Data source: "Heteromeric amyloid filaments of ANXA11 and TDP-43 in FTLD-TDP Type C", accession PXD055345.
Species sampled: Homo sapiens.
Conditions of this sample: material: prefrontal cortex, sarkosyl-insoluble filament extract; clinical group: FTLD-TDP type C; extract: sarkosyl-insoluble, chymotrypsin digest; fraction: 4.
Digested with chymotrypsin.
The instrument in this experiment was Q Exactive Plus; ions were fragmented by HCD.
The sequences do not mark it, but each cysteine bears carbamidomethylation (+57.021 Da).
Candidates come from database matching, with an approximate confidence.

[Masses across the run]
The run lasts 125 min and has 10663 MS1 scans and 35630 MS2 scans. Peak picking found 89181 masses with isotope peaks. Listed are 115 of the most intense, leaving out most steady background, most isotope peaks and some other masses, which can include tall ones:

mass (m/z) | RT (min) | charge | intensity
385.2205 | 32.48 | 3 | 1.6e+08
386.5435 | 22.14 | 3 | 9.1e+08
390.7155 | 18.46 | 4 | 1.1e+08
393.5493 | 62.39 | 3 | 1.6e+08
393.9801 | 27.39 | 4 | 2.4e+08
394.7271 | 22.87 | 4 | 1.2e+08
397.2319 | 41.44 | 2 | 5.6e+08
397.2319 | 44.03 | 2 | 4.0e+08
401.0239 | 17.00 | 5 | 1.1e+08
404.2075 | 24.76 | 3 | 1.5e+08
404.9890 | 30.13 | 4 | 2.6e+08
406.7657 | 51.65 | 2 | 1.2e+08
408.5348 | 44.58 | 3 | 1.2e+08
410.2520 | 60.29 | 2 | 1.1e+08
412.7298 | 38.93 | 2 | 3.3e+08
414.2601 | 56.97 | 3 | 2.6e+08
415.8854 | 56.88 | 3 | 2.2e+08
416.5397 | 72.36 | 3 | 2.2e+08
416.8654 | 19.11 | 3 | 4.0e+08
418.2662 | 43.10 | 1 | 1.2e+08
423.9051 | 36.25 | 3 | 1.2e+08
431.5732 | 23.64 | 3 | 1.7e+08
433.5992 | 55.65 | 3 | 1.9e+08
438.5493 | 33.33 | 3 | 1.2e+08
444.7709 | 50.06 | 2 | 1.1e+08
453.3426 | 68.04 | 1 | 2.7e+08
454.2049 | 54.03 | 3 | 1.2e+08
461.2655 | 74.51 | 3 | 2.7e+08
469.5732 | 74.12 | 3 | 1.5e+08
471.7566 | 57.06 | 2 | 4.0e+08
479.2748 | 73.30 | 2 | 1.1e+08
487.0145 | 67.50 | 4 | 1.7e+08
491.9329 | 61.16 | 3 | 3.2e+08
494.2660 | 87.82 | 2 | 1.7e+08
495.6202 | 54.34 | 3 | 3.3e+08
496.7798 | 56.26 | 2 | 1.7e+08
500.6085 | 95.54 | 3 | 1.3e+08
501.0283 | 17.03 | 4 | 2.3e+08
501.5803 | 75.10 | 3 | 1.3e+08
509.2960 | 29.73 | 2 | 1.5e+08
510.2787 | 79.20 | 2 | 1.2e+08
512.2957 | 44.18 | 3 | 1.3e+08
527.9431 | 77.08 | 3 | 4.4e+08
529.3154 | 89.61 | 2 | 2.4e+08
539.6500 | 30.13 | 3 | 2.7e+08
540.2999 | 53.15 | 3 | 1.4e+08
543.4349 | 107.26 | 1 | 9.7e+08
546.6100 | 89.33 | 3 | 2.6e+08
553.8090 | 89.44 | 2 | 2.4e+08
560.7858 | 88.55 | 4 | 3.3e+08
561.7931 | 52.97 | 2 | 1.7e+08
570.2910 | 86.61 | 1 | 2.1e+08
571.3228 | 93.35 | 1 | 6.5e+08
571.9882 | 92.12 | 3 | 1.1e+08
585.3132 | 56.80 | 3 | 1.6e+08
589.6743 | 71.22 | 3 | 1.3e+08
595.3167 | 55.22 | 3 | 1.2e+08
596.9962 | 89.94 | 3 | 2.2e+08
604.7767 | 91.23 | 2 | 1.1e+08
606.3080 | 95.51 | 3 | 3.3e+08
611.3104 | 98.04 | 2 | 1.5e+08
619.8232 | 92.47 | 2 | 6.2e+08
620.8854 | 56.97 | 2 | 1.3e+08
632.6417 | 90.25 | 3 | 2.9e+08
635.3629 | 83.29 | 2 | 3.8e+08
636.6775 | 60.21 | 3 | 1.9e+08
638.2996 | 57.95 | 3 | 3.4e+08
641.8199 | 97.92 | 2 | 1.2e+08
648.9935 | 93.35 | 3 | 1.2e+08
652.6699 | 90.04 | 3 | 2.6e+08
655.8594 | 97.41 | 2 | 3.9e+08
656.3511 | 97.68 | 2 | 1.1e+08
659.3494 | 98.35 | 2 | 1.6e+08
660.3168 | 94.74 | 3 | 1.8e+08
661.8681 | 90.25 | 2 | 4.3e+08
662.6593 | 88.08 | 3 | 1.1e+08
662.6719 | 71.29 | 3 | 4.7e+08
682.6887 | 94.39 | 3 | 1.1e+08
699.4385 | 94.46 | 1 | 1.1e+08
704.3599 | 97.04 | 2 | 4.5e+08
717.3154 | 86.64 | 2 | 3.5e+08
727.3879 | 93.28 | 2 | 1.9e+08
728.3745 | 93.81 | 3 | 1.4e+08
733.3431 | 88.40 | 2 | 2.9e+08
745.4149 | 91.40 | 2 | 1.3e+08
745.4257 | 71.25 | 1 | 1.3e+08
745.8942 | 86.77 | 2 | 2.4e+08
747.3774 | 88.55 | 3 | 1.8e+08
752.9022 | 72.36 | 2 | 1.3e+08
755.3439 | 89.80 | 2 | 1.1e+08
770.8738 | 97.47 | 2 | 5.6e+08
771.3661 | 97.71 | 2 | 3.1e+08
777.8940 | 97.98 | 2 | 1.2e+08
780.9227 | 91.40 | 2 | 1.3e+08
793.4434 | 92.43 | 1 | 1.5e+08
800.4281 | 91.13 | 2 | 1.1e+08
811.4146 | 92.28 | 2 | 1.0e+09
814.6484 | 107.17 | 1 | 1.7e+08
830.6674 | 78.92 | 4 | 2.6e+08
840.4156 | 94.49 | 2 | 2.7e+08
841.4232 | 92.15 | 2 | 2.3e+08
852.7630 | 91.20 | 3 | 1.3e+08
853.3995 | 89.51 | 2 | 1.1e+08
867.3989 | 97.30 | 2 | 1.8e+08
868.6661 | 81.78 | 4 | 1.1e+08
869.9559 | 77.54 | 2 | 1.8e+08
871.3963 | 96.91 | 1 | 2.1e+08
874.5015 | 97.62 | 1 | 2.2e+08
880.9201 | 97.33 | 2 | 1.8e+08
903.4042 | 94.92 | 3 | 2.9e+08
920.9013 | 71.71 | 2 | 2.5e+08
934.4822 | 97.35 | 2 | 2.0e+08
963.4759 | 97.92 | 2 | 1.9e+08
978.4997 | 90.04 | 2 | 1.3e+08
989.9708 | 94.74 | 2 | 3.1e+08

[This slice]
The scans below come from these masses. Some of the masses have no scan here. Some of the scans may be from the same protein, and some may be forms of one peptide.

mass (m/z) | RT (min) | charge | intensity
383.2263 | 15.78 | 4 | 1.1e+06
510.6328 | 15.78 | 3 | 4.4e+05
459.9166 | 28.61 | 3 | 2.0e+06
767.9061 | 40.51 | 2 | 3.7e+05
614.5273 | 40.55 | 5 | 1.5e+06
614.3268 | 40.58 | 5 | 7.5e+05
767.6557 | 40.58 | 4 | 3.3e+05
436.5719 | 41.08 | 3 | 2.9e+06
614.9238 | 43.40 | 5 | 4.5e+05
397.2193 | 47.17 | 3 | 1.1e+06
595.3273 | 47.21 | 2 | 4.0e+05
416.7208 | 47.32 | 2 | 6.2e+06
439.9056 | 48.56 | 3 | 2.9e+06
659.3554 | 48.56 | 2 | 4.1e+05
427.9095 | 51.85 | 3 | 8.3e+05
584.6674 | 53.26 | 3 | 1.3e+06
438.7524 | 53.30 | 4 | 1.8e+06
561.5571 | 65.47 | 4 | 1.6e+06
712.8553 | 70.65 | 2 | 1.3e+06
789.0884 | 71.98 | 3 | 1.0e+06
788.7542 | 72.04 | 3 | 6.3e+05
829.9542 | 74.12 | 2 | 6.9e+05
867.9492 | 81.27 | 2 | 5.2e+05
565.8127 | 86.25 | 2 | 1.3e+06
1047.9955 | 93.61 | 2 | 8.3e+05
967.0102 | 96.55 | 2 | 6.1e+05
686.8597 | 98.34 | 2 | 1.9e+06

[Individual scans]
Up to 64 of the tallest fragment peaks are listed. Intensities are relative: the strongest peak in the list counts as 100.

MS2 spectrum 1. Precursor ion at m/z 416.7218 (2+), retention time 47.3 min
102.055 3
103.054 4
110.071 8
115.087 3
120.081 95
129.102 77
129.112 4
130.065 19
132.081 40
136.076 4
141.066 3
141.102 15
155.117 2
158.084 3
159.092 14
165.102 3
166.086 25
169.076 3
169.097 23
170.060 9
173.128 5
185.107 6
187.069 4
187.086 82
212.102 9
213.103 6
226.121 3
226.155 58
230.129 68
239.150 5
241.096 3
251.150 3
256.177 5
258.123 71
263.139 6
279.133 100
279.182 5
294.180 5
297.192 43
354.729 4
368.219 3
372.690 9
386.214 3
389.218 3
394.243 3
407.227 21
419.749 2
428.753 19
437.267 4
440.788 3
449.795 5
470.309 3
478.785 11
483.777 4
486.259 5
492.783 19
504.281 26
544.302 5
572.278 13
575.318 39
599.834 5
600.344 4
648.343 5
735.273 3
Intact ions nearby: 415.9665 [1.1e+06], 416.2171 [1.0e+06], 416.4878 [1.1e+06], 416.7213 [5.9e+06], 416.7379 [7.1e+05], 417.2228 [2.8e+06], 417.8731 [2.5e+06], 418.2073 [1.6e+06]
Sequences that fit:
1) AWAPKPY 0.80
Protein: Misshapen-like kinase 1 (MINK1, Q8N4C8) (or a close relative), if the peptide is right
Interpreted peaks: 136.076 imm Y | 159.092 imm W | 230.129 a2 | 258.123 b2 | 279.133 y2 | 297.192 internal APK | 372.690 y6-NH3++ | 389.218 y3-H2O | 394.243 internal APKP | 407.227 y3 | 504.281 y4 | 575.318 y5

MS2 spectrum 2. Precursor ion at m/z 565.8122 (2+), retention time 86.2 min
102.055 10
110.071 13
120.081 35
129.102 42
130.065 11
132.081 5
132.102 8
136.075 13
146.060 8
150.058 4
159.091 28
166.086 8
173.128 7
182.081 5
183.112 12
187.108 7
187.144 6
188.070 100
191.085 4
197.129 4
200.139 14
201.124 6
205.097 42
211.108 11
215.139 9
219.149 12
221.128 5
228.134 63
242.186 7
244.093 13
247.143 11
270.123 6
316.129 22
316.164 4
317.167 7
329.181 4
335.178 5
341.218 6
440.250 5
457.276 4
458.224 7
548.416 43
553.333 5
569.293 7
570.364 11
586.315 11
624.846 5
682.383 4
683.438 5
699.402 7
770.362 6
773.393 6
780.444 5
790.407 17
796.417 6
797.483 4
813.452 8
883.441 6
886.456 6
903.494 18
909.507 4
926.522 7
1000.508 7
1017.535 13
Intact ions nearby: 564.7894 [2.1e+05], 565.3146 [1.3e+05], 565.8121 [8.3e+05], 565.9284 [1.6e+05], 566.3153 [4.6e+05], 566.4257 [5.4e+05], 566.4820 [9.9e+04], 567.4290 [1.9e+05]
Sequences that fit:
1) INIKTLNEW 0.99
Protein: Eukaryotic translation initiation factor 3 subunit D (EIF3D, O15371)
Interpreted peaks: 102.055 imm E | 159.091 imm W | 200.139 a2 | 205.097 y1 | 211.108 b2-NH3 | 228.134 b2 | 316.129 y2-H2O | 329.181 internal TLN | 341.218 b3 | 457.276 internal NIKT | 458.224 internal TLNE | 553.333 b5-NH3 | 570.364 b5 | 683.438 b6 | 790.407 y6 | 797.483 b7 | 886.456 y7-NH3 | 903.494 y7 | 909.507 b8-NH3 | 926.522 b8 | 1000.508 y8-NH3 | 1017.535 y8

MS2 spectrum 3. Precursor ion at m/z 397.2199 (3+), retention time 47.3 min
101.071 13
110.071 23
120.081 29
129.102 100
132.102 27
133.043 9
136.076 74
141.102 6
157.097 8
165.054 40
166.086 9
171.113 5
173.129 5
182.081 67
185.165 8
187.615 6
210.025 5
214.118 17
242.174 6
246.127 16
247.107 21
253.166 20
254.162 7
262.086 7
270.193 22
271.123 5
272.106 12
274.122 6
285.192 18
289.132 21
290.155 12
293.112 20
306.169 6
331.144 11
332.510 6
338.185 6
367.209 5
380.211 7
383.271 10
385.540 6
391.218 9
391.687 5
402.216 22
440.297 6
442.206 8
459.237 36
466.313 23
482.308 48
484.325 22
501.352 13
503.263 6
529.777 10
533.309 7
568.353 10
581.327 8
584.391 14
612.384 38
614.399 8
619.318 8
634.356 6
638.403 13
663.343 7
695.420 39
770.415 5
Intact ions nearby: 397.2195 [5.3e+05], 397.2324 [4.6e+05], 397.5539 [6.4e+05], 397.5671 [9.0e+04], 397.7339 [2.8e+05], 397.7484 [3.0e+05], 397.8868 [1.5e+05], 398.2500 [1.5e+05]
Sequences that fit:
1) KCLGPTCKIL 0.99
Protein: Beta-adducin (ADD2, P35612)
Interpreted peaks: 132.102 y1 | 133.043 imm C(cam) | 271.123 b2-H2O | 272.106 b2-NH3 | 289.132 b2 | 391.218 parent-H2O+++ | 402.216 b3 | 442.206 b4-NH3 | 459.237 b4 | 529.777 b9++ | 533.309 y4 | 634.356 y5 | 770.415 y7-H2O

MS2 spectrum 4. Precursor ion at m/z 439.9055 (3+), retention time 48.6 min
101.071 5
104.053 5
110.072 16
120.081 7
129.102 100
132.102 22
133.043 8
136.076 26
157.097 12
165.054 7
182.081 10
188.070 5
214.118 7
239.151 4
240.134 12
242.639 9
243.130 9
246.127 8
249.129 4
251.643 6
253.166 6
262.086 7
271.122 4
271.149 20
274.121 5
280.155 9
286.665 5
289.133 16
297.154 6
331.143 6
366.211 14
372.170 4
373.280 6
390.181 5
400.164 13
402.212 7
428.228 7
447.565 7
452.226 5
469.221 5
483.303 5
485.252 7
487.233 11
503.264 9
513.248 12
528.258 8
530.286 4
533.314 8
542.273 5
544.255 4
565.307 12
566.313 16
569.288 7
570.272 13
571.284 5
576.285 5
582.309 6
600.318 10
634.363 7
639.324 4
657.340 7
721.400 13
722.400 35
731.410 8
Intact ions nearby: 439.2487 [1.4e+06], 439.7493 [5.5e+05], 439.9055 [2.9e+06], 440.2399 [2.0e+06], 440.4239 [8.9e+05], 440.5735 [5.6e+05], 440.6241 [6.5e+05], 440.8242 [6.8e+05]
Compared with scan 3, this peptide measures about 128.06 Da heavier. Shared peaks include scan 3's y1, y4 and y5.
Sequences that fit:
1) QKCLGPTCKIL 0.99
Protein: Beta-adducin (ADD2, P35612)
Interpreted peaks: 101.071 a1 | 120.081 b2-H2O++ | 132.102 y1 | 133.043 imm C(cam) | 239.151 b2-H2O | 240.134 b2-NH3 | 331.143 internal CLG | 366.211 y6++ | 372.170 internal TCK-H2O | 373.280 y3 | 390.181 internal TCK | 400.164 b3-NH3 | 487.233 internal PTCK | 503.264 internal TCKI | 513.248 b4-NH3 | 528.258 b9-H2O++ | 530.286 b4 | 533.314 y4 | 569.288 b5-H2O | 570.272 b5-NH3 | 600.318 internal PTCKI | 634.363 y5 | 731.410 y6

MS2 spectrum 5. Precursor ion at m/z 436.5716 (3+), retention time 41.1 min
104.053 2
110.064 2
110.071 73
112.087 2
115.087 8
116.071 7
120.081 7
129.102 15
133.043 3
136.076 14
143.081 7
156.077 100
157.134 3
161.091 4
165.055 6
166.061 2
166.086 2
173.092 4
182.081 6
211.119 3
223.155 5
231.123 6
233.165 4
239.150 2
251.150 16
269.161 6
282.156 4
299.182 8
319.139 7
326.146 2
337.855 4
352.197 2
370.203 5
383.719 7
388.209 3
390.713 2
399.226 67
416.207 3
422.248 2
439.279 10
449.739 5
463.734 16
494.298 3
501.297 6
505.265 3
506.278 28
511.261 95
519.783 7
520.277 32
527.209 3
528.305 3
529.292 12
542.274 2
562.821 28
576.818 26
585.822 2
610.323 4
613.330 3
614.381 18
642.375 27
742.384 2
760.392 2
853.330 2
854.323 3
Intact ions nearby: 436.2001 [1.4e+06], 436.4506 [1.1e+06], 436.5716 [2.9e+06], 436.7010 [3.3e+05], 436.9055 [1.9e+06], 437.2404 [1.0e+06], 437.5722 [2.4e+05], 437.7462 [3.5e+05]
Sequences that fit:
1) AARPDVRCIIH 0.99
Protein: Beta-adducin (ADD2, P35612)
Interpreted peaks: 110.071 imm H | 112.087 imm R-NH3 | 115.087 a2 | 133.043 imm C(cam) | 143.081 b2 | 156.077 y1 | 251.150 y2-H2O | 269.161 y2 | 282.156 b3-NH3 | 299.182 b3 | 383.719 b7++ | 390.713 y6-NH3++ | 399.226 y6++ | 416.207 internal VRC | 463.734 b8++ | 505.265 y8++ | 511.261 b5 | 520.277 b9++ | 529.292 internal VRCI | 542.274 y4 | 576.818 b10++

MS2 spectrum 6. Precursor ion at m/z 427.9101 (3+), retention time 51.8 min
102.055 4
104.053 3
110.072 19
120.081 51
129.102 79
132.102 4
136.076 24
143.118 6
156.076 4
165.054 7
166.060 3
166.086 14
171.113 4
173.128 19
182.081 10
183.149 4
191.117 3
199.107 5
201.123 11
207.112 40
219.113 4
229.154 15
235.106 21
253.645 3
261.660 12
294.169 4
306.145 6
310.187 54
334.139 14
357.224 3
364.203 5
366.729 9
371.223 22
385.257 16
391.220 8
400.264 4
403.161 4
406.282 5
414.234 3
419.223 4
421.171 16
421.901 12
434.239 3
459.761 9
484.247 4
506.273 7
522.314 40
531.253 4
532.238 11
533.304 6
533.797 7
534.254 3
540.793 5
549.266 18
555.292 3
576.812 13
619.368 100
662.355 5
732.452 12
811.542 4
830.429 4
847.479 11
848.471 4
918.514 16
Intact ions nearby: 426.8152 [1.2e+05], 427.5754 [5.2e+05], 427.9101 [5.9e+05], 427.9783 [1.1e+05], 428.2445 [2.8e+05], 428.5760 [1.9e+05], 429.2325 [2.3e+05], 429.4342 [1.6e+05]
Sequences that fit:
1) KSFADLPHRPL as its M+1 isotope 0.99
Protein: Misshapen-like kinase 1 (MINK1, Q8N4C8)
Interpreted peaks: 110.072 imm H | 120.081 imm F | 132.102 y1 | 191.117 internal FA-CO | 199.107 b2-NH3 | 207.112 internal SF-CO | 219.113 internal FA | 229.154 y2 | 235.106 internal SF | 261.660 y4++ | 294.169 internal HR | 306.145 internal SFA | 310.187 y5++ | 334.139 internal FAD | 366.729 y6++ | 385.257 y3 | 391.220 internal PHR | 421.171 internal SFAD | 421.901 parent-NH3+++ | 434.239 b4 | 459.761 y8++ | 522.314 y4 | 531.253 b5-H2O | 532.238 b5-NH3 | 549.266 b5 | 576.812 y10++ | 619.368 y5 | 662.355 b6 | 732.452 y6 | 847.479 y7 | 918.514 y8

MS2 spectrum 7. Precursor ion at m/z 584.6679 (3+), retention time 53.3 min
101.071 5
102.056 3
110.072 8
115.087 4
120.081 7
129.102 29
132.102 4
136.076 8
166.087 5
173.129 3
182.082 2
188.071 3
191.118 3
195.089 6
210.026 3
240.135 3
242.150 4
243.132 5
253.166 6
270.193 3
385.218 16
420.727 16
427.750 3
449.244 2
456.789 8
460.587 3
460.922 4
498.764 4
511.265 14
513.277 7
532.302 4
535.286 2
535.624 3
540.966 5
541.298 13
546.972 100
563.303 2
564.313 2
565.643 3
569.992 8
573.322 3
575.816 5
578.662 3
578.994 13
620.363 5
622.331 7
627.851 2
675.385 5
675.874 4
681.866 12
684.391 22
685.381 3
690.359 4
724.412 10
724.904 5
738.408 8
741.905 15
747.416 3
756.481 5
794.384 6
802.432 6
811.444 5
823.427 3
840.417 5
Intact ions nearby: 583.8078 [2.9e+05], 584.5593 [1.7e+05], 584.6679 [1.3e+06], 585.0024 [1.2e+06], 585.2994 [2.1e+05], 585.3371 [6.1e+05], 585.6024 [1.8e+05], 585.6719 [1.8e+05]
Sequences that fit:
1) IRDQPTERQVRIQL 0.90
Protein: Misshapen-like kinase 1 (MINK1, Q8N4C8)
Interpreted peaks: 101.071 imm Q | 102.056 imm E | 132.102 y1 | 242.150 y2-H2O | 243.132 y2-NH3 | 253.166 b2-NH3 | 270.193 b2 | 385.218 b3 | 456.789 y7++ | 498.764 b8++ | 513.277 b4 | 546.972 y13+++ | 578.662 parent-H2O+++ | 578.994 parent-NH3+++ | 620.363 y10++ | 675.385 y11-H2O++ | 675.874 y11-NH3++ | 681.866 b11-NH3++ | 684.391 y11++ | 738.408 b12-NH3++ | 741.905 y12++ | 756.481 y6 | 802.432 b13-NH3++ | 811.444 y13-NH3++ | 840.417 b7

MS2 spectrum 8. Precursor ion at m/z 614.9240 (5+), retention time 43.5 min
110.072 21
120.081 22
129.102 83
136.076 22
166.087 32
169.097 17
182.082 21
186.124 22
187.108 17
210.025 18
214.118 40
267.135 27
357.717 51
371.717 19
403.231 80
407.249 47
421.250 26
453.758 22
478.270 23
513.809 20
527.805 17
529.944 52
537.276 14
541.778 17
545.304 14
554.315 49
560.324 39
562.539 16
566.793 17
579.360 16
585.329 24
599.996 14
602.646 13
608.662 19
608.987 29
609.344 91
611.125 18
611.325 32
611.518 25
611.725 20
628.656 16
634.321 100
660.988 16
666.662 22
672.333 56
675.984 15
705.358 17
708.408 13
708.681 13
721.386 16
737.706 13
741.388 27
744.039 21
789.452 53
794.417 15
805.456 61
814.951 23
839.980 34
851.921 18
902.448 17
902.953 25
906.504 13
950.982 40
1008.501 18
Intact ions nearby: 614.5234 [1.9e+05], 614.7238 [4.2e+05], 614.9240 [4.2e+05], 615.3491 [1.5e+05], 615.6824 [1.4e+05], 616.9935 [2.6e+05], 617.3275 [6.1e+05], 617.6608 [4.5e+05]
Sequences that fit:
1) DVRKGSVVNVNPTN[Deamidated]TRAHSETPEIRKY as its M+2 isotope 0.90
Protein: Misshapen-like kinase 1 (MINK1, Q8N4C8)
Interpreted peaks: 110.072 imm H | 136.076 imm Y | 182.082 y1 | 186.124 internal KG | 187.108 a2 | 214.118 internal VN | 371.717 b7++ | 403.231 y6++ | 421.250 b8++ | 453.758 y7++ | 478.270 b9++ | 527.805 b10++ | 529.944 y13+++ | 579.360 y4 | 611.125 parent-NH3^5 | 611.325 parent-NH3^5 isotope | 634.321 y16+++ | 672.333 y17+++ | 705.358 y18+++ | 708.408 y5 | 741.388 b14++ | 794.417 y13++ | 805.456 y6 | 851.921 y14++ | 902.448 y15++ | 902.953 y15++ isotope | 906.504 y7 | 950.982 y16++

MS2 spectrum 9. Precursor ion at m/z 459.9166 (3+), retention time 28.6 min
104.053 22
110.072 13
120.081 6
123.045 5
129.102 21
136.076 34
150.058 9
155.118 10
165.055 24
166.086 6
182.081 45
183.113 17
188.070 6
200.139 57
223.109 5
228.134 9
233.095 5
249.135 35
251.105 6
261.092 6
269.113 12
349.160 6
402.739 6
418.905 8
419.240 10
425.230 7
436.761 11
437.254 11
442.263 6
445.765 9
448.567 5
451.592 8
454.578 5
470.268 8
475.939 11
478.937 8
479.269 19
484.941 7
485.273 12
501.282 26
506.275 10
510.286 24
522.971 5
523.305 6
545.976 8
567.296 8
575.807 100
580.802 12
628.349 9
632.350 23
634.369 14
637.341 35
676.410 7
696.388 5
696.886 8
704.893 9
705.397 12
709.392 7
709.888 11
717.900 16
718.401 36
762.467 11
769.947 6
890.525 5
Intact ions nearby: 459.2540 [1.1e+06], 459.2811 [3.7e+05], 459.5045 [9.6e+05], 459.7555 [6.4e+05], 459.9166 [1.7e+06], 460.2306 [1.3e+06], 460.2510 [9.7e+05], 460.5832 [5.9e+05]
Sequences that fit:
1) NLMEQKKRVTM 0.99
Protein: Beta-adducin (ADD2, P35612)
Interpreted peaks: 104.053 imm M | 150.058 y1 | 200.139 a2 | 228.134 b2 | 233.095 y2-H2O | 251.105 y2 | 436.761 y7-H2O++ | 437.254 y7-NH3++ | 445.765 y7++ | 501.282 y8-H2O++ | 506.275 y4 | 510.286 y8++ | 567.296 y9-NH3++ | 575.807 y9++ | 632.350 y10++ | 634.369 y5 | 762.467 y6 | 890.525 y7

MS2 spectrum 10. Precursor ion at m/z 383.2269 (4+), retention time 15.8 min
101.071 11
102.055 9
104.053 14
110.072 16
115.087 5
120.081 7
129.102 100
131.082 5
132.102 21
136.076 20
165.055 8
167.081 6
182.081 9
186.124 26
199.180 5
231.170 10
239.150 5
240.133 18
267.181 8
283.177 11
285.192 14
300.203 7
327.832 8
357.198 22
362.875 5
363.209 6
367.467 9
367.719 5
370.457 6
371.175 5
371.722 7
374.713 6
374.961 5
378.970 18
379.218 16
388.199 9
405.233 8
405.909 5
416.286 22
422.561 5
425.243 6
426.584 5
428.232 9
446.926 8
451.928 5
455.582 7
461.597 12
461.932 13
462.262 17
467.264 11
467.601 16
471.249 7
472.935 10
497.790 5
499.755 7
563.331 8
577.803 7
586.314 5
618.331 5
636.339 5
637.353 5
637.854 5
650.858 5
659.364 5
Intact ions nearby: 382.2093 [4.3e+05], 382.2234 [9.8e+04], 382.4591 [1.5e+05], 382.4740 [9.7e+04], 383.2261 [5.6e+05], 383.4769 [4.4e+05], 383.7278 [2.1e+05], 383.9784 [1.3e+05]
Sequences that fit:
1) KQMQEKKNVGKVL 0.99
Protein: Synaptic vesicle membrane protein VAT-1 homolog (VAT1, Q99536)
Interpreted peaks: 101.071 imm Q | 102.055 imm E | 104.053 imm M | 120.081 b2-H2O++ | 132.102 y1 | 231.170 y2 | 239.150 b2-H2O | 240.133 b2-NH3 | 285.192 internal VGK | 371.175 b3-NH3 | 378.970 parent-NH3++++ | 379.218 parent-NH3++++ isotope | 388.199 b3 | 416.286 y4 | 425.243 y11+++ | 499.755 b8-NH3++ | 563.331 y10-NH3++ | 577.803 b10-NH3++ | 586.314 b10++

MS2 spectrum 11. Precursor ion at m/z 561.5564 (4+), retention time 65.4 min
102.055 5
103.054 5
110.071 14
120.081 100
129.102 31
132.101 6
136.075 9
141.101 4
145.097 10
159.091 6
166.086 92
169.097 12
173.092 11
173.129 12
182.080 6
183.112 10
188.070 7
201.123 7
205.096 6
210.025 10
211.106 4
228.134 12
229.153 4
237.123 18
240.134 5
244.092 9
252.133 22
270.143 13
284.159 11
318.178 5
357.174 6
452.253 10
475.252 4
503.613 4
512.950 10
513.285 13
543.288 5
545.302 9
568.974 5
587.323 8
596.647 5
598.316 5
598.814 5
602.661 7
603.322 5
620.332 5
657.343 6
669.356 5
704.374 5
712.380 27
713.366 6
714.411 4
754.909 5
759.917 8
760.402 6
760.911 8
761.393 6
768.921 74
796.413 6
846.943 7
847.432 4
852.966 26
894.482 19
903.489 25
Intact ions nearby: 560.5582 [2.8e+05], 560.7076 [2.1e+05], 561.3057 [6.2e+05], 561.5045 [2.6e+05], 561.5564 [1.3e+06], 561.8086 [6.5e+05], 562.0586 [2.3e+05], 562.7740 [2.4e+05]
Sequences that fit:
1) VQEKTKHKSEVEIPATVTAF as its M+1 isotope 0.99
Protein: Beta-adducin (ADD2, P35612)
Interpreted peaks: 102.055 imm E | 110.071 imm H | 120.081 imm F | 141.101 internal PA-CO | 145.097 internal AT-CO | 166.086 y1 | 169.097 internal PA | 173.092 internal AT | 173.129 internal TV-CO | 183.112 internal TV-H2O | 201.123 internal TV | 211.106 b2-NH3 | 228.134 b2 | 237.123 y2 | 252.133 internal PAT-H2O | 270.143 internal PAT | 357.174 b3 | 475.252 b12+++ | 512.950 b13+++ | 513.285 b13+++ isotope | 545.302 b14+++ | 568.974 b15+++ | 602.661 b16+++ | 712.380 b12++ | 714.411 b6 | 759.917 b13-H2O++ | 760.402 b13-NH3++ | 768.921 b13++ | 852.966 b15++ | 894.482 b16-H2O++ | 903.489 b16++

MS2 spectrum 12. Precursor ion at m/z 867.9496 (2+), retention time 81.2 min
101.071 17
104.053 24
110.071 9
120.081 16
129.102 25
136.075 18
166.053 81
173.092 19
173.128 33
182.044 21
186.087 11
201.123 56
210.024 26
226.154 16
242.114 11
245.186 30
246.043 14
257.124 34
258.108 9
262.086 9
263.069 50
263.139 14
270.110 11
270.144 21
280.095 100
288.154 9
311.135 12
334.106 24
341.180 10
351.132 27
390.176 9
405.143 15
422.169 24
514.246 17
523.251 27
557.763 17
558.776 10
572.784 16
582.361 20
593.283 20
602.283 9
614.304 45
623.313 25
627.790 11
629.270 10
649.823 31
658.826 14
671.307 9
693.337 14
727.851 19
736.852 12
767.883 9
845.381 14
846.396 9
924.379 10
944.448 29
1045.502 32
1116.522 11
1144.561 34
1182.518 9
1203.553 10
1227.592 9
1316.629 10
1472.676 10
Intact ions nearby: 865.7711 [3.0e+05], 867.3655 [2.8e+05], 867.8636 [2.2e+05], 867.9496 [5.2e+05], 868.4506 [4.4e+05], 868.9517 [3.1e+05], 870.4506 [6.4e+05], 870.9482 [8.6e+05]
Sequences that fit:
1) ISPKGVSCSEVTASSLI 0.90
Protein: Beta-adducin (ADD2, P35612)
Interpreted peaks: 173.128 a2 | 201.123 b2 | 245.186 y2 | 270.144 internal SSL-H2O | 288.154 internal SSL | 514.246 b10-H2O++ | 523.251 b10++ | 572.784 b11++ | 582.361 b6 | 614.304 b12-H2O++ | 623.313 b12++ | 649.823 b13-H2O++ | 658.826 b13++ | 693.337 b14-H2O++ | 736.852 b15-H2O++ | 767.883 y15++ | 1045.502 b10 | 1144.561 b11 | 1227.592 b12-H2O | 1316.629 b13

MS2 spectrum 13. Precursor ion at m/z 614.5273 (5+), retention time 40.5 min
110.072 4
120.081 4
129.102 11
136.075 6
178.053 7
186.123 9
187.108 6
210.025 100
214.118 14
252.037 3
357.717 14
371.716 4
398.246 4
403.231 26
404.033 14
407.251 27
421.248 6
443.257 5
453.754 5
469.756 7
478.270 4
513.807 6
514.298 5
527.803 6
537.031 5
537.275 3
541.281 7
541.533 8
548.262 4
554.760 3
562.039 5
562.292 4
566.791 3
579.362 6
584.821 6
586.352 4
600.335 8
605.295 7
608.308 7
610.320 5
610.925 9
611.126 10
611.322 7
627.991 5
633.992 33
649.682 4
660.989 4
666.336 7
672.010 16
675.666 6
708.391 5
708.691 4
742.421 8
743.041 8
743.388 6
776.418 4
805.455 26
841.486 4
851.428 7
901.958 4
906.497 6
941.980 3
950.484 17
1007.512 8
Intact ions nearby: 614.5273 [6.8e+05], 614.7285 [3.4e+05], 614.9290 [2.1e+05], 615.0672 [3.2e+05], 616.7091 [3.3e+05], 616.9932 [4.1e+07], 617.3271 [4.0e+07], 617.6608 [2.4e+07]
Sequences that fit:
1) DVRKGSVVNVNPTNTRAHSETPEIRKY as its M+1 isotope 0.90
Protein: Misshapen-like kinase 1 (MINK1, Q8N4C8)
Interpreted peaks: 110.072 imm H | 136.075 imm Y | 186.123 internal KG | 187.108 a2 | 214.118 internal VN | 371.716 b7++ | 403.231 y6++ | 421.248 b8++ | 453.754 y7++ | 469.756 b9-NH3++ | 478.270 b9++ | 527.803 b10++ | 579.362 y4 | 584.821 b11++ | 610.925 parent-NH3^5 | 611.126 parent-NH3^5 isotope | 611.322 parent-NH3^5 2nd isotope | 633.992 y16+++ | 672.010 y17+++ | 708.391 y5 | 742.421 b7 | 743.041 y19+++ | 805.455 y6 | 841.486 b8 | 851.428 y14++ | 901.958 y15++ | 906.497 y7 | 941.980 y16-NH3++ | 950.484 y16++ | 1007.512 y17++

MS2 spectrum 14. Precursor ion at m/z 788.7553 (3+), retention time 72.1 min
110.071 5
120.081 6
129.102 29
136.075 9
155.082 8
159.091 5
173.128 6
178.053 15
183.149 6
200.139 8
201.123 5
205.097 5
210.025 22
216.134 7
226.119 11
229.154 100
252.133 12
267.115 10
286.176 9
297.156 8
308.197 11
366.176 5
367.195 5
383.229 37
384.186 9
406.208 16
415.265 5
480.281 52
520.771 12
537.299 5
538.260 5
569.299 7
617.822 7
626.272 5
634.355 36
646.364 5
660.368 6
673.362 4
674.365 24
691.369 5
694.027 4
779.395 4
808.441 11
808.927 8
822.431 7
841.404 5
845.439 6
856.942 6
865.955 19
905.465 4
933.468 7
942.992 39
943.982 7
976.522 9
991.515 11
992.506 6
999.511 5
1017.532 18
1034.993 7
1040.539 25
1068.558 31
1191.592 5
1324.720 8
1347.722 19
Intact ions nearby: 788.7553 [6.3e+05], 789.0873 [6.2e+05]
Sequences that fit:
1) AKSKPGSTGPEPPIPQASPGPPGPL 0.99
Protein: Misshapen-like kinase 1 (MINK1, Q8N4C8)
Interpreted peaks: 155.082 internal PG | 200.139 b2 | 216.134 internal KS | 226.119 internal PQ | 229.154 y2 | 252.133 internal PGP | 286.176 y3 | 297.156 internal PQA | 308.197 internal PPI | 383.229 y4 | 384.186 internal PQAS | 406.208 internal PGPPG | 415.265 b4 | 480.281 y5 | 520.771 b11++ | 537.299 y6 | 538.260 internal PQASPG | 569.299 b12++ | 617.822 b13++ | 634.355 y7 | 674.365 b14++ | 822.431 b17++ | 856.942 b18-H2O++ | 865.955 b18++ | 942.992 b20++ | 991.515 b21++ | 1017.532 y11 | 1040.539 b11 | 1068.558 b23++ | 1324.720 y14 | 1347.722 b14

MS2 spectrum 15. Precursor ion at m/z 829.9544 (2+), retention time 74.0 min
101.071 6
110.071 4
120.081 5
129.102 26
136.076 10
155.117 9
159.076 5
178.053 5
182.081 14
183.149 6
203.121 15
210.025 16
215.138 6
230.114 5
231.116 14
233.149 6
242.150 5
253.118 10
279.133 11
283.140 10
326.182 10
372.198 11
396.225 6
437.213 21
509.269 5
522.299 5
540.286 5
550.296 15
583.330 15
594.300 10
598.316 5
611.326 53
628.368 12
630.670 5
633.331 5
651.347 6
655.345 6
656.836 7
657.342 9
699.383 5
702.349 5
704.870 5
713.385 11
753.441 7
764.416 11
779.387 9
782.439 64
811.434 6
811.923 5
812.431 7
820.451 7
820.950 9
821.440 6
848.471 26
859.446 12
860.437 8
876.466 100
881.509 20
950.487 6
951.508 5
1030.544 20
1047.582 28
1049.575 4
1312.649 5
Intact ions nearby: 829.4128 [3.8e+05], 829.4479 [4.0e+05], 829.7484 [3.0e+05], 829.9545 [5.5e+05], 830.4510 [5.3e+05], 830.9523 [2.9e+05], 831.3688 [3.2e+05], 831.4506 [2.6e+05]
Sequences that fit:
1) QSRPAAPPAPGPGQLTL as its M+1 isotope 0.90
Protein: Synaptic vesicle membrane protein VAT-1 homolog (VAT1, Q99536)
Interpreted peaks: 101.071 a1 | 215.138 y2-H2O | 233.149 y2 | 242.150 internal QL | 283.140 internal PGQ | 372.198 b3 | 396.225 internal PGQL | 437.213 internal PGPGQ | 540.286 b5 | 550.296 internal PGPGQL | 583.330 a6 | 594.300 b6-NH3 | 611.326 b6 | 628.368 y6 | 656.836 b14++ | 657.342 b14++ isotope | 704.870 b15-NH3++ | 713.385 b15++ | 782.439 y8 | 820.451 parent-H2O++ | 820.950 parent-NH3++ | 848.471 a9 | 859.446 b9-NH3 | 876.466 b9 | 1030.544 b11 | 1047.582 y11

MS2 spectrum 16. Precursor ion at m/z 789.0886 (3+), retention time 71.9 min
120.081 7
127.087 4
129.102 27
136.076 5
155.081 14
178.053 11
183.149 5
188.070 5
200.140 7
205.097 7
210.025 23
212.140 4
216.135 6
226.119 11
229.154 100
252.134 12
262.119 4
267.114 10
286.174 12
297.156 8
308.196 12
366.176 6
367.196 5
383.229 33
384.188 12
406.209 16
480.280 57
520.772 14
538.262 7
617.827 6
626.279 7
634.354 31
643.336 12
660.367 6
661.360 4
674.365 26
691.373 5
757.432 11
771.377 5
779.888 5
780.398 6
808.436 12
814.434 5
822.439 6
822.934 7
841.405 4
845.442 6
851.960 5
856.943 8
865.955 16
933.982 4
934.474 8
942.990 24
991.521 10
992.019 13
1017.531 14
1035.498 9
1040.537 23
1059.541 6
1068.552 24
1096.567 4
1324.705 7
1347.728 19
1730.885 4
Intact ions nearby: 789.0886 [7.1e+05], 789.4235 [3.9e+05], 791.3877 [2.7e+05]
Sequences that fit:
1) AKSKPGSTGPEPPIPQASPGPPGPL as its M+1 isotope 0.99
Protein: Misshapen-like kinase 1 (MINK1, Q8N4C8)
Interpreted peaks: 127.087 internal PG-CO | 155.081 internal PG | 200.140 b2 | 216.135 internal KS | 226.119 internal PQ | 229.154 y2 | 252.134 internal PGP | 286.174 y3 | 297.156 internal PQA | 308.196 internal PPI | 383.229 y4 | 384.188 internal PQAS | 406.209 internal PGPPG | 480.280 y5 | 520.772 b11++ | 538.262 internal PQASPG | 617.827 b13++ | 634.354 y7 | 674.365 b14++ | 757.432 b8 | 814.434 b9 | 822.439 b17++ | 822.934 b17++ isotope | 856.943 b18-H2O++ | 865.955 b18++ | 933.982 b20-H2O++ | 934.474 b20-NH3++ | 942.990 b20++ | 991.521 b21++ | 992.019 b21++ isotope | 1017.531 y11 | 1040.537 b11 | 1059.541 b23-H2O++ | 1068.552 b23++ | 1324.705 y14 | 1347.728 b14 | 1730.885 b18

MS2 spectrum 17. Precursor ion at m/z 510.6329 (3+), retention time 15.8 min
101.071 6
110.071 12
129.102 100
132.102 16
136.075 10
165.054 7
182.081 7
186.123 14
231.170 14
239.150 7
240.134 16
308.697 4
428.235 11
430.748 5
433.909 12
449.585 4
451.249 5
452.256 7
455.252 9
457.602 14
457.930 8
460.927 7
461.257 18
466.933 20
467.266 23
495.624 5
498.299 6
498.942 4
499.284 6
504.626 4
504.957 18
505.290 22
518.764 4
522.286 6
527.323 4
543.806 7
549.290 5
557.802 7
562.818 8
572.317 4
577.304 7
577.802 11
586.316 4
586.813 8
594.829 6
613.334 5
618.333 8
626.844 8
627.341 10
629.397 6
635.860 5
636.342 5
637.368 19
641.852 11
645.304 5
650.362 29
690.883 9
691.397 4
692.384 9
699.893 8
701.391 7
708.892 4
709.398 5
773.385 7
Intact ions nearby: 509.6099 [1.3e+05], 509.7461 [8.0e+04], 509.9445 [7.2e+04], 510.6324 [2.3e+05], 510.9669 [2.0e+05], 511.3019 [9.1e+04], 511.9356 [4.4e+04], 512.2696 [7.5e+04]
Same neutral mass as scan 10, in a different charge state and at about the same time. The peaks in common include that scan's b10++, y1 and y2.
Sequences that fit:
1) KQMQEKKNVGKVL 0.99
Protein: Synaptic vesicle membrane protein VAT-1 homolog (VAT1, Q99536)
Interpreted peaks: 101.071 imm Q | 132.102 y1 | 231.170 y2 | 239.150 b2-H2O | 240.134 b2-NH3 | 451.249 b7++ | 504.626 parent-H2O+++ | 504.957 parent-NH3+++ | 505.290 parent-NH3+++ isotope | 549.290 b9-NH3++ | 557.802 b9++ | 577.304 b10-H2O++ | 577.802 b10-NH3++ | 586.316 b10++ | 629.397 y6 | 637.368 y11++ | 641.852 b11-NH3++ | 645.304 b5 | 650.362 b11++ | 692.384 y12-H2O++ | 699.893 b12++ | 701.391 y12++

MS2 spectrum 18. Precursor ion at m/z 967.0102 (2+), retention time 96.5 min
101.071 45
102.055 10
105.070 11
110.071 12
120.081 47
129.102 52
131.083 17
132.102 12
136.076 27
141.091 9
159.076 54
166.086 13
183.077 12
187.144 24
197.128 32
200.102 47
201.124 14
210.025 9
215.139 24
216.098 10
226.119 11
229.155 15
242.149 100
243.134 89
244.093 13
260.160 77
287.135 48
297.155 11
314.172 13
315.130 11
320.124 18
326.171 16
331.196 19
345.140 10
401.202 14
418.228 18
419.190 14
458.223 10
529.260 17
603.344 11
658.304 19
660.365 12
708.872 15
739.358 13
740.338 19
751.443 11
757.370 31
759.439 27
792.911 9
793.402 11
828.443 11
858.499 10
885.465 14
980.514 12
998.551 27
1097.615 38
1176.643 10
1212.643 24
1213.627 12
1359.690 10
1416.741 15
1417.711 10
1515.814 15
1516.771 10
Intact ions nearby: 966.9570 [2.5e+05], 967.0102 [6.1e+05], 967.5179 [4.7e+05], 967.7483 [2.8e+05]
Sequences that fit:
1) LTENAEVKLVDFGVSAQL 0.90
Protein: Misshapen-like kinase 1 (MINK1, Q8N4C8) (or a close relative)
Interpreted peaks: 101.071 imm Q | 102.055 imm E | 120.081 imm F | 131.083 internal SA-CO | 132.102 y1 | 159.076 internal SA | 187.144 a2 | 197.128 b2-H2O | 200.102 internal AQ | 215.139 b2 | 216.098 internal EN-CO | 242.149 y2-H2O | 243.134 y2-NH3 | 244.093 internal EN | 260.160 y2 | 287.135 internal SAQ | 314.172 y3-NH3 | 315.130 internal ENA | 320.124 internal DFG | 326.171 b3-H2O | 331.196 y3 | 345.140 internal TEN | 401.202 y4-NH3 | 418.228 y4 | 419.190 internal VDFG | 458.223 b4 | 529.260 b5 | 658.304 b6 | 708.872 b13++ | 739.358 b7-H2O | 740.338 b7-NH3 | 757.370 b7 | 792.911 b15-H2O++ | 793.402 b15-NH3++ | 828.443 b16-H2O++ | 885.465 b8 | 998.551 b9 | 1097.615 b10 | 1212.643 b11 | 1416.741 b13 | 1515.814 b14

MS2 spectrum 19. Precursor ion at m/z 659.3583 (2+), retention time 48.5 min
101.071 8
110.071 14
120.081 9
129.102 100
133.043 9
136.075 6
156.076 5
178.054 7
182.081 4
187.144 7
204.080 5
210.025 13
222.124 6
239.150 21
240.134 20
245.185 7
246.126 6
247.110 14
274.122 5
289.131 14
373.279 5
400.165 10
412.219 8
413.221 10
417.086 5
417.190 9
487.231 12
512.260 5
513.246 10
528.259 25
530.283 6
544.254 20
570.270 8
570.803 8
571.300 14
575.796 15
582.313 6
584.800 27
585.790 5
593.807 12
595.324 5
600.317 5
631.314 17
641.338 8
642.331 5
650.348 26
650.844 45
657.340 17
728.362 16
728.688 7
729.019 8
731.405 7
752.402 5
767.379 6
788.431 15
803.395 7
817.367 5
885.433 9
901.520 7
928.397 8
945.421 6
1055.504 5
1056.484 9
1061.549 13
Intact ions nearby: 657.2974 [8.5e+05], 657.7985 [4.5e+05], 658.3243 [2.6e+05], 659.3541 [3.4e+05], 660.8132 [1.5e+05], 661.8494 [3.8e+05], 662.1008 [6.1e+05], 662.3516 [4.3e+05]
Sequences that fit:
1) QKCLGPTCKIL 0.90
Protein: Beta-adducin (ADD2, P35612)
Interpreted peaks: 101.071 a1 | 133.043 imm C(cam) | 239.150 b2-H2O | 240.134 b2-NH3 | 245.185 y2 | 246.126 internal CL-CO | 274.122 internal CL | 289.131 internal KC | 373.279 y3 | 400.165 b3-NH3 | 417.190 b3 | 487.231 internal PTCK | 512.260 b4-H2O | 513.246 b4-NH3 | 528.259 b9-H2O++ | 570.270 b5-NH3 | 584.800 b10-H2O++ | 593.807 b10++ | 595.324 y10++ | 600.317 internal PTCKI | 650.348 parent-H2O++ | 650.844 parent-NH3++ | 731.405 y6 | 767.379 b7-H2O | 788.431 y7 | 901.520 y8 | 928.397 b8-NH3 | 945.421 b8 | 1055.504 b9-H2O | 1056.484 b9-NH3 | 1061.549 y9

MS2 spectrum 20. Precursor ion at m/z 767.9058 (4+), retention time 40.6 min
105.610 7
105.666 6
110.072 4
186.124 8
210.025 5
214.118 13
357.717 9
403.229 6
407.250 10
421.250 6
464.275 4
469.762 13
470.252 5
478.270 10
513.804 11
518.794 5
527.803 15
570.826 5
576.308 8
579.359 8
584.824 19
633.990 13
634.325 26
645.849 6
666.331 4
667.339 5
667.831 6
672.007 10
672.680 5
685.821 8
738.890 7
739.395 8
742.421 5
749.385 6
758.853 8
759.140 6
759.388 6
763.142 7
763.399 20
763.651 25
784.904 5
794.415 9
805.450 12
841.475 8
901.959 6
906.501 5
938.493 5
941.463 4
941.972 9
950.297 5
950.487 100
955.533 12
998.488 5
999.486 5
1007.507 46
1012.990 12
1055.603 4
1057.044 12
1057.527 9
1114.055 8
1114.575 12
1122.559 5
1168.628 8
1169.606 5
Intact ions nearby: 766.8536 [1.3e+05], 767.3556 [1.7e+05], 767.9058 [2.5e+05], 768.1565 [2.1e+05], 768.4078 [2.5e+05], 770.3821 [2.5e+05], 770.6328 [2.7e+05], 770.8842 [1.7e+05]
Sequences that fit:
1) DVRKGSVVNVNPTNTRAHSETPEIRKY as its M+1 isotope 0.90
Protein: Misshapen-like kinase 1 (MINK1, Q8N4C8)
Interpreted peaks: 110.072 imm H | 186.124 internal KG | 214.118 internal VN | 403.229 y6++ | 421.250 b8++ | 469.762 b9-NH3++ | 478.270 b9++ | 518.794 b10-H2O++ | 527.803 b10++ | 576.308 b11-NH3++ | 579.359 y4 | 584.824 b11++ | 633.990 y16+++ | 634.325 y16+++ isotope | 672.007 y17+++ | 742.421 b7 | 763.142 parent-H2O++++ | 763.399 parent-NH3++++ | 763.651 parent-NH3++++ isotope | 794.415 y13++ | 805.450 y6 | 841.475 b8 | 901.959 y15++ | 906.501 y7 | 938.493 b9-NH3 | 941.972 y16-NH3++ | 950.487 y16++ | 955.533 b9 | 998.488 y17-H2O++ | 1007.507 y17++ | 1057.044 y18++ | 1114.055 y19++ | 1122.559 y9 | 1168.628 b11

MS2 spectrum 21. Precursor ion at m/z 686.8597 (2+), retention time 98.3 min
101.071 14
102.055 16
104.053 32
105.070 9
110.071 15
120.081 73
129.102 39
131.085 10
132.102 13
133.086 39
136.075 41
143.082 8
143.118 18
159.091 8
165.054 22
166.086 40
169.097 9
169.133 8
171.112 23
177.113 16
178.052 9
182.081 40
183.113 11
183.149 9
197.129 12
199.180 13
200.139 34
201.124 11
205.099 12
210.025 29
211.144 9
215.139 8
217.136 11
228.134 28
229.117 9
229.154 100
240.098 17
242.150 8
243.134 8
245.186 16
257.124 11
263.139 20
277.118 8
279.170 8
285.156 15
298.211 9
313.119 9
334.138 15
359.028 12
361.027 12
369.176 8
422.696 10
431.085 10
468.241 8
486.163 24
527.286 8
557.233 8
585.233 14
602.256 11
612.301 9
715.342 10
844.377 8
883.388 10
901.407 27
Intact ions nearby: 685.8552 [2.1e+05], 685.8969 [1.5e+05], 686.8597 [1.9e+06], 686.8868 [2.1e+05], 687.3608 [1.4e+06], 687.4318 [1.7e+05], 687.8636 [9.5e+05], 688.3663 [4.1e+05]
Sequences that fit:
1) QQMDVLEGLNLL 0.99
Protein: Misshapen-like kinase 1 (MINK1, Q8N4C8)
Interpreted peaks: 101.071 a1 | 102.055 imm E | 104.053 imm M | 132.102 y1 | 240.098 b2-NH3 | 245.186 y2 | 257.124 b2 | 486.163 b4-NH3 | 585.233 b5-NH3 | 602.256 b5 | 715.342 b6 | 844.377 b7 | 883.388 b8-H2O | 901.407 b8

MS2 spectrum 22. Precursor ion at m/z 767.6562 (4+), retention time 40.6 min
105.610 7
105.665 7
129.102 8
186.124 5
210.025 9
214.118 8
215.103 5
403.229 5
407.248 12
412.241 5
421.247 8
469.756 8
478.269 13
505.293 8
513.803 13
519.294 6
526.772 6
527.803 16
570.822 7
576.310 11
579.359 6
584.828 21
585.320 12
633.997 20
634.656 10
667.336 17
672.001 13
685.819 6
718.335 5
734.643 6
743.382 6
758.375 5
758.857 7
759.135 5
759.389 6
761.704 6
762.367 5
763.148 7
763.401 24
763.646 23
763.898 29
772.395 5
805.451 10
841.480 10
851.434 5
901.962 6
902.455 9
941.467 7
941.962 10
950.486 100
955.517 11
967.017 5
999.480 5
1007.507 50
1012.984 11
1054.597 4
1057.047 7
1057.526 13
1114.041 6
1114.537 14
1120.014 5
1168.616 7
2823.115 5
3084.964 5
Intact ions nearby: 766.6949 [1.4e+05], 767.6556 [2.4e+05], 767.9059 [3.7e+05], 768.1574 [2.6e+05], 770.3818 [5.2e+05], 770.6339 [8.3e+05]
Sequences that fit:
1) DVRKGSVVNVNPTNTRAHSETPEIRKY 0.90
Protein: Misshapen-like kinase 1 (MINK1, Q8N4C8)
Interpreted peaks: 186.124 internal KG | 214.118 internal VN | 215.103 b2 | 403.229 y6++ | 412.241 b8-H2O++ | 421.247 b8++ | 469.756 b9-NH3++ | 478.269 b9++ | 519.294 b10-NH3++ | 527.803 b10++ | 576.310 b11-NH3++ | 579.359 y4 | 584.828 b11++ | 633.997 y16+++ | 672.001 y17+++ | 763.148 parent-H2O++++ | 763.401 parent-NH3++++ | 763.646 parent-NH3++++ isotope | 763.898 parent-NH3++++ 2nd isotope | 805.451 y6 | 841.480 b8 | 851.434 y14++ | 901.962 y15++ | 941.467 y16-H2O++ | 941.962 y16-NH3++ | 950.486 y16++ | 955.517 b9 | 1007.507 y17++ | 1054.597 b10 | 1057.047 y18++

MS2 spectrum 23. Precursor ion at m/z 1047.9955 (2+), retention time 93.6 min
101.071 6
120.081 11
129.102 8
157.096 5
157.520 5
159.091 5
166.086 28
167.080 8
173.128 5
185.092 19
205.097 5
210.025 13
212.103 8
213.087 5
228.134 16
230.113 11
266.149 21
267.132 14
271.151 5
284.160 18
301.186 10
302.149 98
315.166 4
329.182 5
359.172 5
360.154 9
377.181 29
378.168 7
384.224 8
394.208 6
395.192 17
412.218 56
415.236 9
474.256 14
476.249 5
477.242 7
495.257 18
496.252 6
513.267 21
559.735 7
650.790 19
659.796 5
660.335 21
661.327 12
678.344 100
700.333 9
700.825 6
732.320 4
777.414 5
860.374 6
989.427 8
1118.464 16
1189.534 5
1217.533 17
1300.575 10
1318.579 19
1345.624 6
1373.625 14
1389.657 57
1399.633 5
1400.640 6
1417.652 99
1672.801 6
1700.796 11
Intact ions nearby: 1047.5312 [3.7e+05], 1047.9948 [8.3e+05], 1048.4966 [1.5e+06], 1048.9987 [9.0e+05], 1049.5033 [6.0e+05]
Sequences that fit:
1) NRSGMWQEEVTVPSVQTF 0.99
Protein: Synaptic vesicle membrane protein VAT-1 homolog (VAT1, Q99536)
Interpreted peaks: 101.071 imm Q | 120.081 imm F | 157.096 internal PS-CO | 159.091 imm W | 166.086 y1 | 167.080 internal PS-H2O | 185.092 internal PS | 212.103 internal QT-H2O | 228.134 internal VQ | 230.113 internal QT | 266.149 internal VPS-H2O | 267.132 y2 | 271.151 b2 | 284.160 internal VPS | 315.166 internal SVQ | 329.182 internal VQT | 377.181 y3-H2O | 378.168 y3-NH3 | 395.192 y3 | 412.218 internal PSVQ | 476.249 y4-H2O | 513.267 internal PSVQT | 559.735 b9++ | 650.790 b11-H2O++ | 659.796 b11++ | 660.335 y6-H2O | 661.327 y6-NH3 | 678.344 y6 | 700.333 b12-H2O++ | 700.825 b12-NH3++ | 732.320 b6 | 777.414 y7 | 860.374 b7 | 989.427 b8 | 1118.464 b9 | 1189.534 a10 | 1217.533 b10 | 1300.575 b11-H2O | 1318.579 b11 | 1389.657 a12 | 1399.633 b12-H2O | 1400.640 b12-NH3 | 1417.652 b12 | 1672.801 a15 | 1700.796 b15

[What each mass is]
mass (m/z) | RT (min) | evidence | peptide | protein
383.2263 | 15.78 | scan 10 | KQMQEKKNVGKVL | VAT1
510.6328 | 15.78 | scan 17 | KQMQEKKNVGKVL | VAT1
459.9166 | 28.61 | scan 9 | NLMEQKKRVTM | ADD2
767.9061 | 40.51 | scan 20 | DVRKGSVVNVNPTNTRAHSETPEIRKY as its M+1 isotope | MINK1
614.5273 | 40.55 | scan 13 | DVRKGSVVNVNPTNTRAHSETPEIRKY as its M+1 isotope | MINK1
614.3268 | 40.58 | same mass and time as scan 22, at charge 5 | DVRKGSVVNVNPTNTRAHSETPEIRKY | MINK1
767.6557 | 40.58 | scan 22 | DVRKGSVVNVNPTNTRAHSETPEIRKY | MINK1
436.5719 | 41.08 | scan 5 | AARPDVRCIIH | ADD2
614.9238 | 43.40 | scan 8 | DVRKGSVVNVNPTN[Deamidated]TRAHSETPEIRKY as its M+2 isotope | MINK1
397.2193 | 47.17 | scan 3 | KCLGPTCKIL | ADD2
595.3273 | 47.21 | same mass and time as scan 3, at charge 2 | KCLGPTCKIL | ADD2
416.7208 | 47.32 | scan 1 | AWAPKPY (uncertain) | MINK1 (or a close relative), if the peptide is right
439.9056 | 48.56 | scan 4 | QKCLGPTCKIL | ADD2
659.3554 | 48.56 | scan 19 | QKCLGPTCKIL | ADD2
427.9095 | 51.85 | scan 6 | KSFADLPHRPL as its M+1 isotope | MINK1
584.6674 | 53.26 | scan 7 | IRDQPTERQVRIQL | MINK1
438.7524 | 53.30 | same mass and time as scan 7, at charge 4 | IRDQPTERQVRIQL | MINK1
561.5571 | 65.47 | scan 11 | VQEKTKHKSEVEIPATVTAF as its M+1 isotope | ADD2
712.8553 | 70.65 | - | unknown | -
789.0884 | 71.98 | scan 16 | AKSKPGSTGPEPPIPQASPGPPGPL as its M+1 isotope | MINK1
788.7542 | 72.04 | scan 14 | AKSKPGSTGPEPPIPQASPGPPGPL | MINK1
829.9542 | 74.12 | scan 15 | QSRPAAPPAPGPGQLTL as its M+1 isotope | VAT1
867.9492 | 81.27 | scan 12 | ISPKGVSCSEVTASSLI | ADD2
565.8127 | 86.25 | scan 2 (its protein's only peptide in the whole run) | INIKTLNEW | EIF3D (rests on one peptide)
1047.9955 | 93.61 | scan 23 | NRSGMWQEEVTVPSVQTF | VAT1
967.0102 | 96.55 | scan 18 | LTENAEVKLVDFGVSAQL | MINK1 (or a close relative)
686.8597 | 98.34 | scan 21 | QQMDVLEGLNLL | MINK1

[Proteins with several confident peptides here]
- Scans 3, 4, 5, 9, 11, 12 and 19: 6 peptides of Beta-adducin (ADD2, P35612). These scans cover residues 46-56, 170-186, 217-227, 275-285 and 388-407 of its 726 residues.
- Scans 6, 7, 8, 13, 14, 16, 18, 20, 21 and 22: 6 peptides of Misshapen-like kinase 1 (MINK1, Q8N4C8). These scans cover residues 161-178, 289-302, 538-562, 988-1014, 1061-1072 and 1155-1165 of its 1332 residues. 1 of the peptides could also come from a close relative. Scan 1 may belong here too.
- Scans 10, 15, 17 and 23: 3 peptides of Synaptic vesicle membrane protein VAT-1 homolog (VAT1, Q99536). These scans cover residues 65-81, 138-155 and 372-384 of its 393 residues.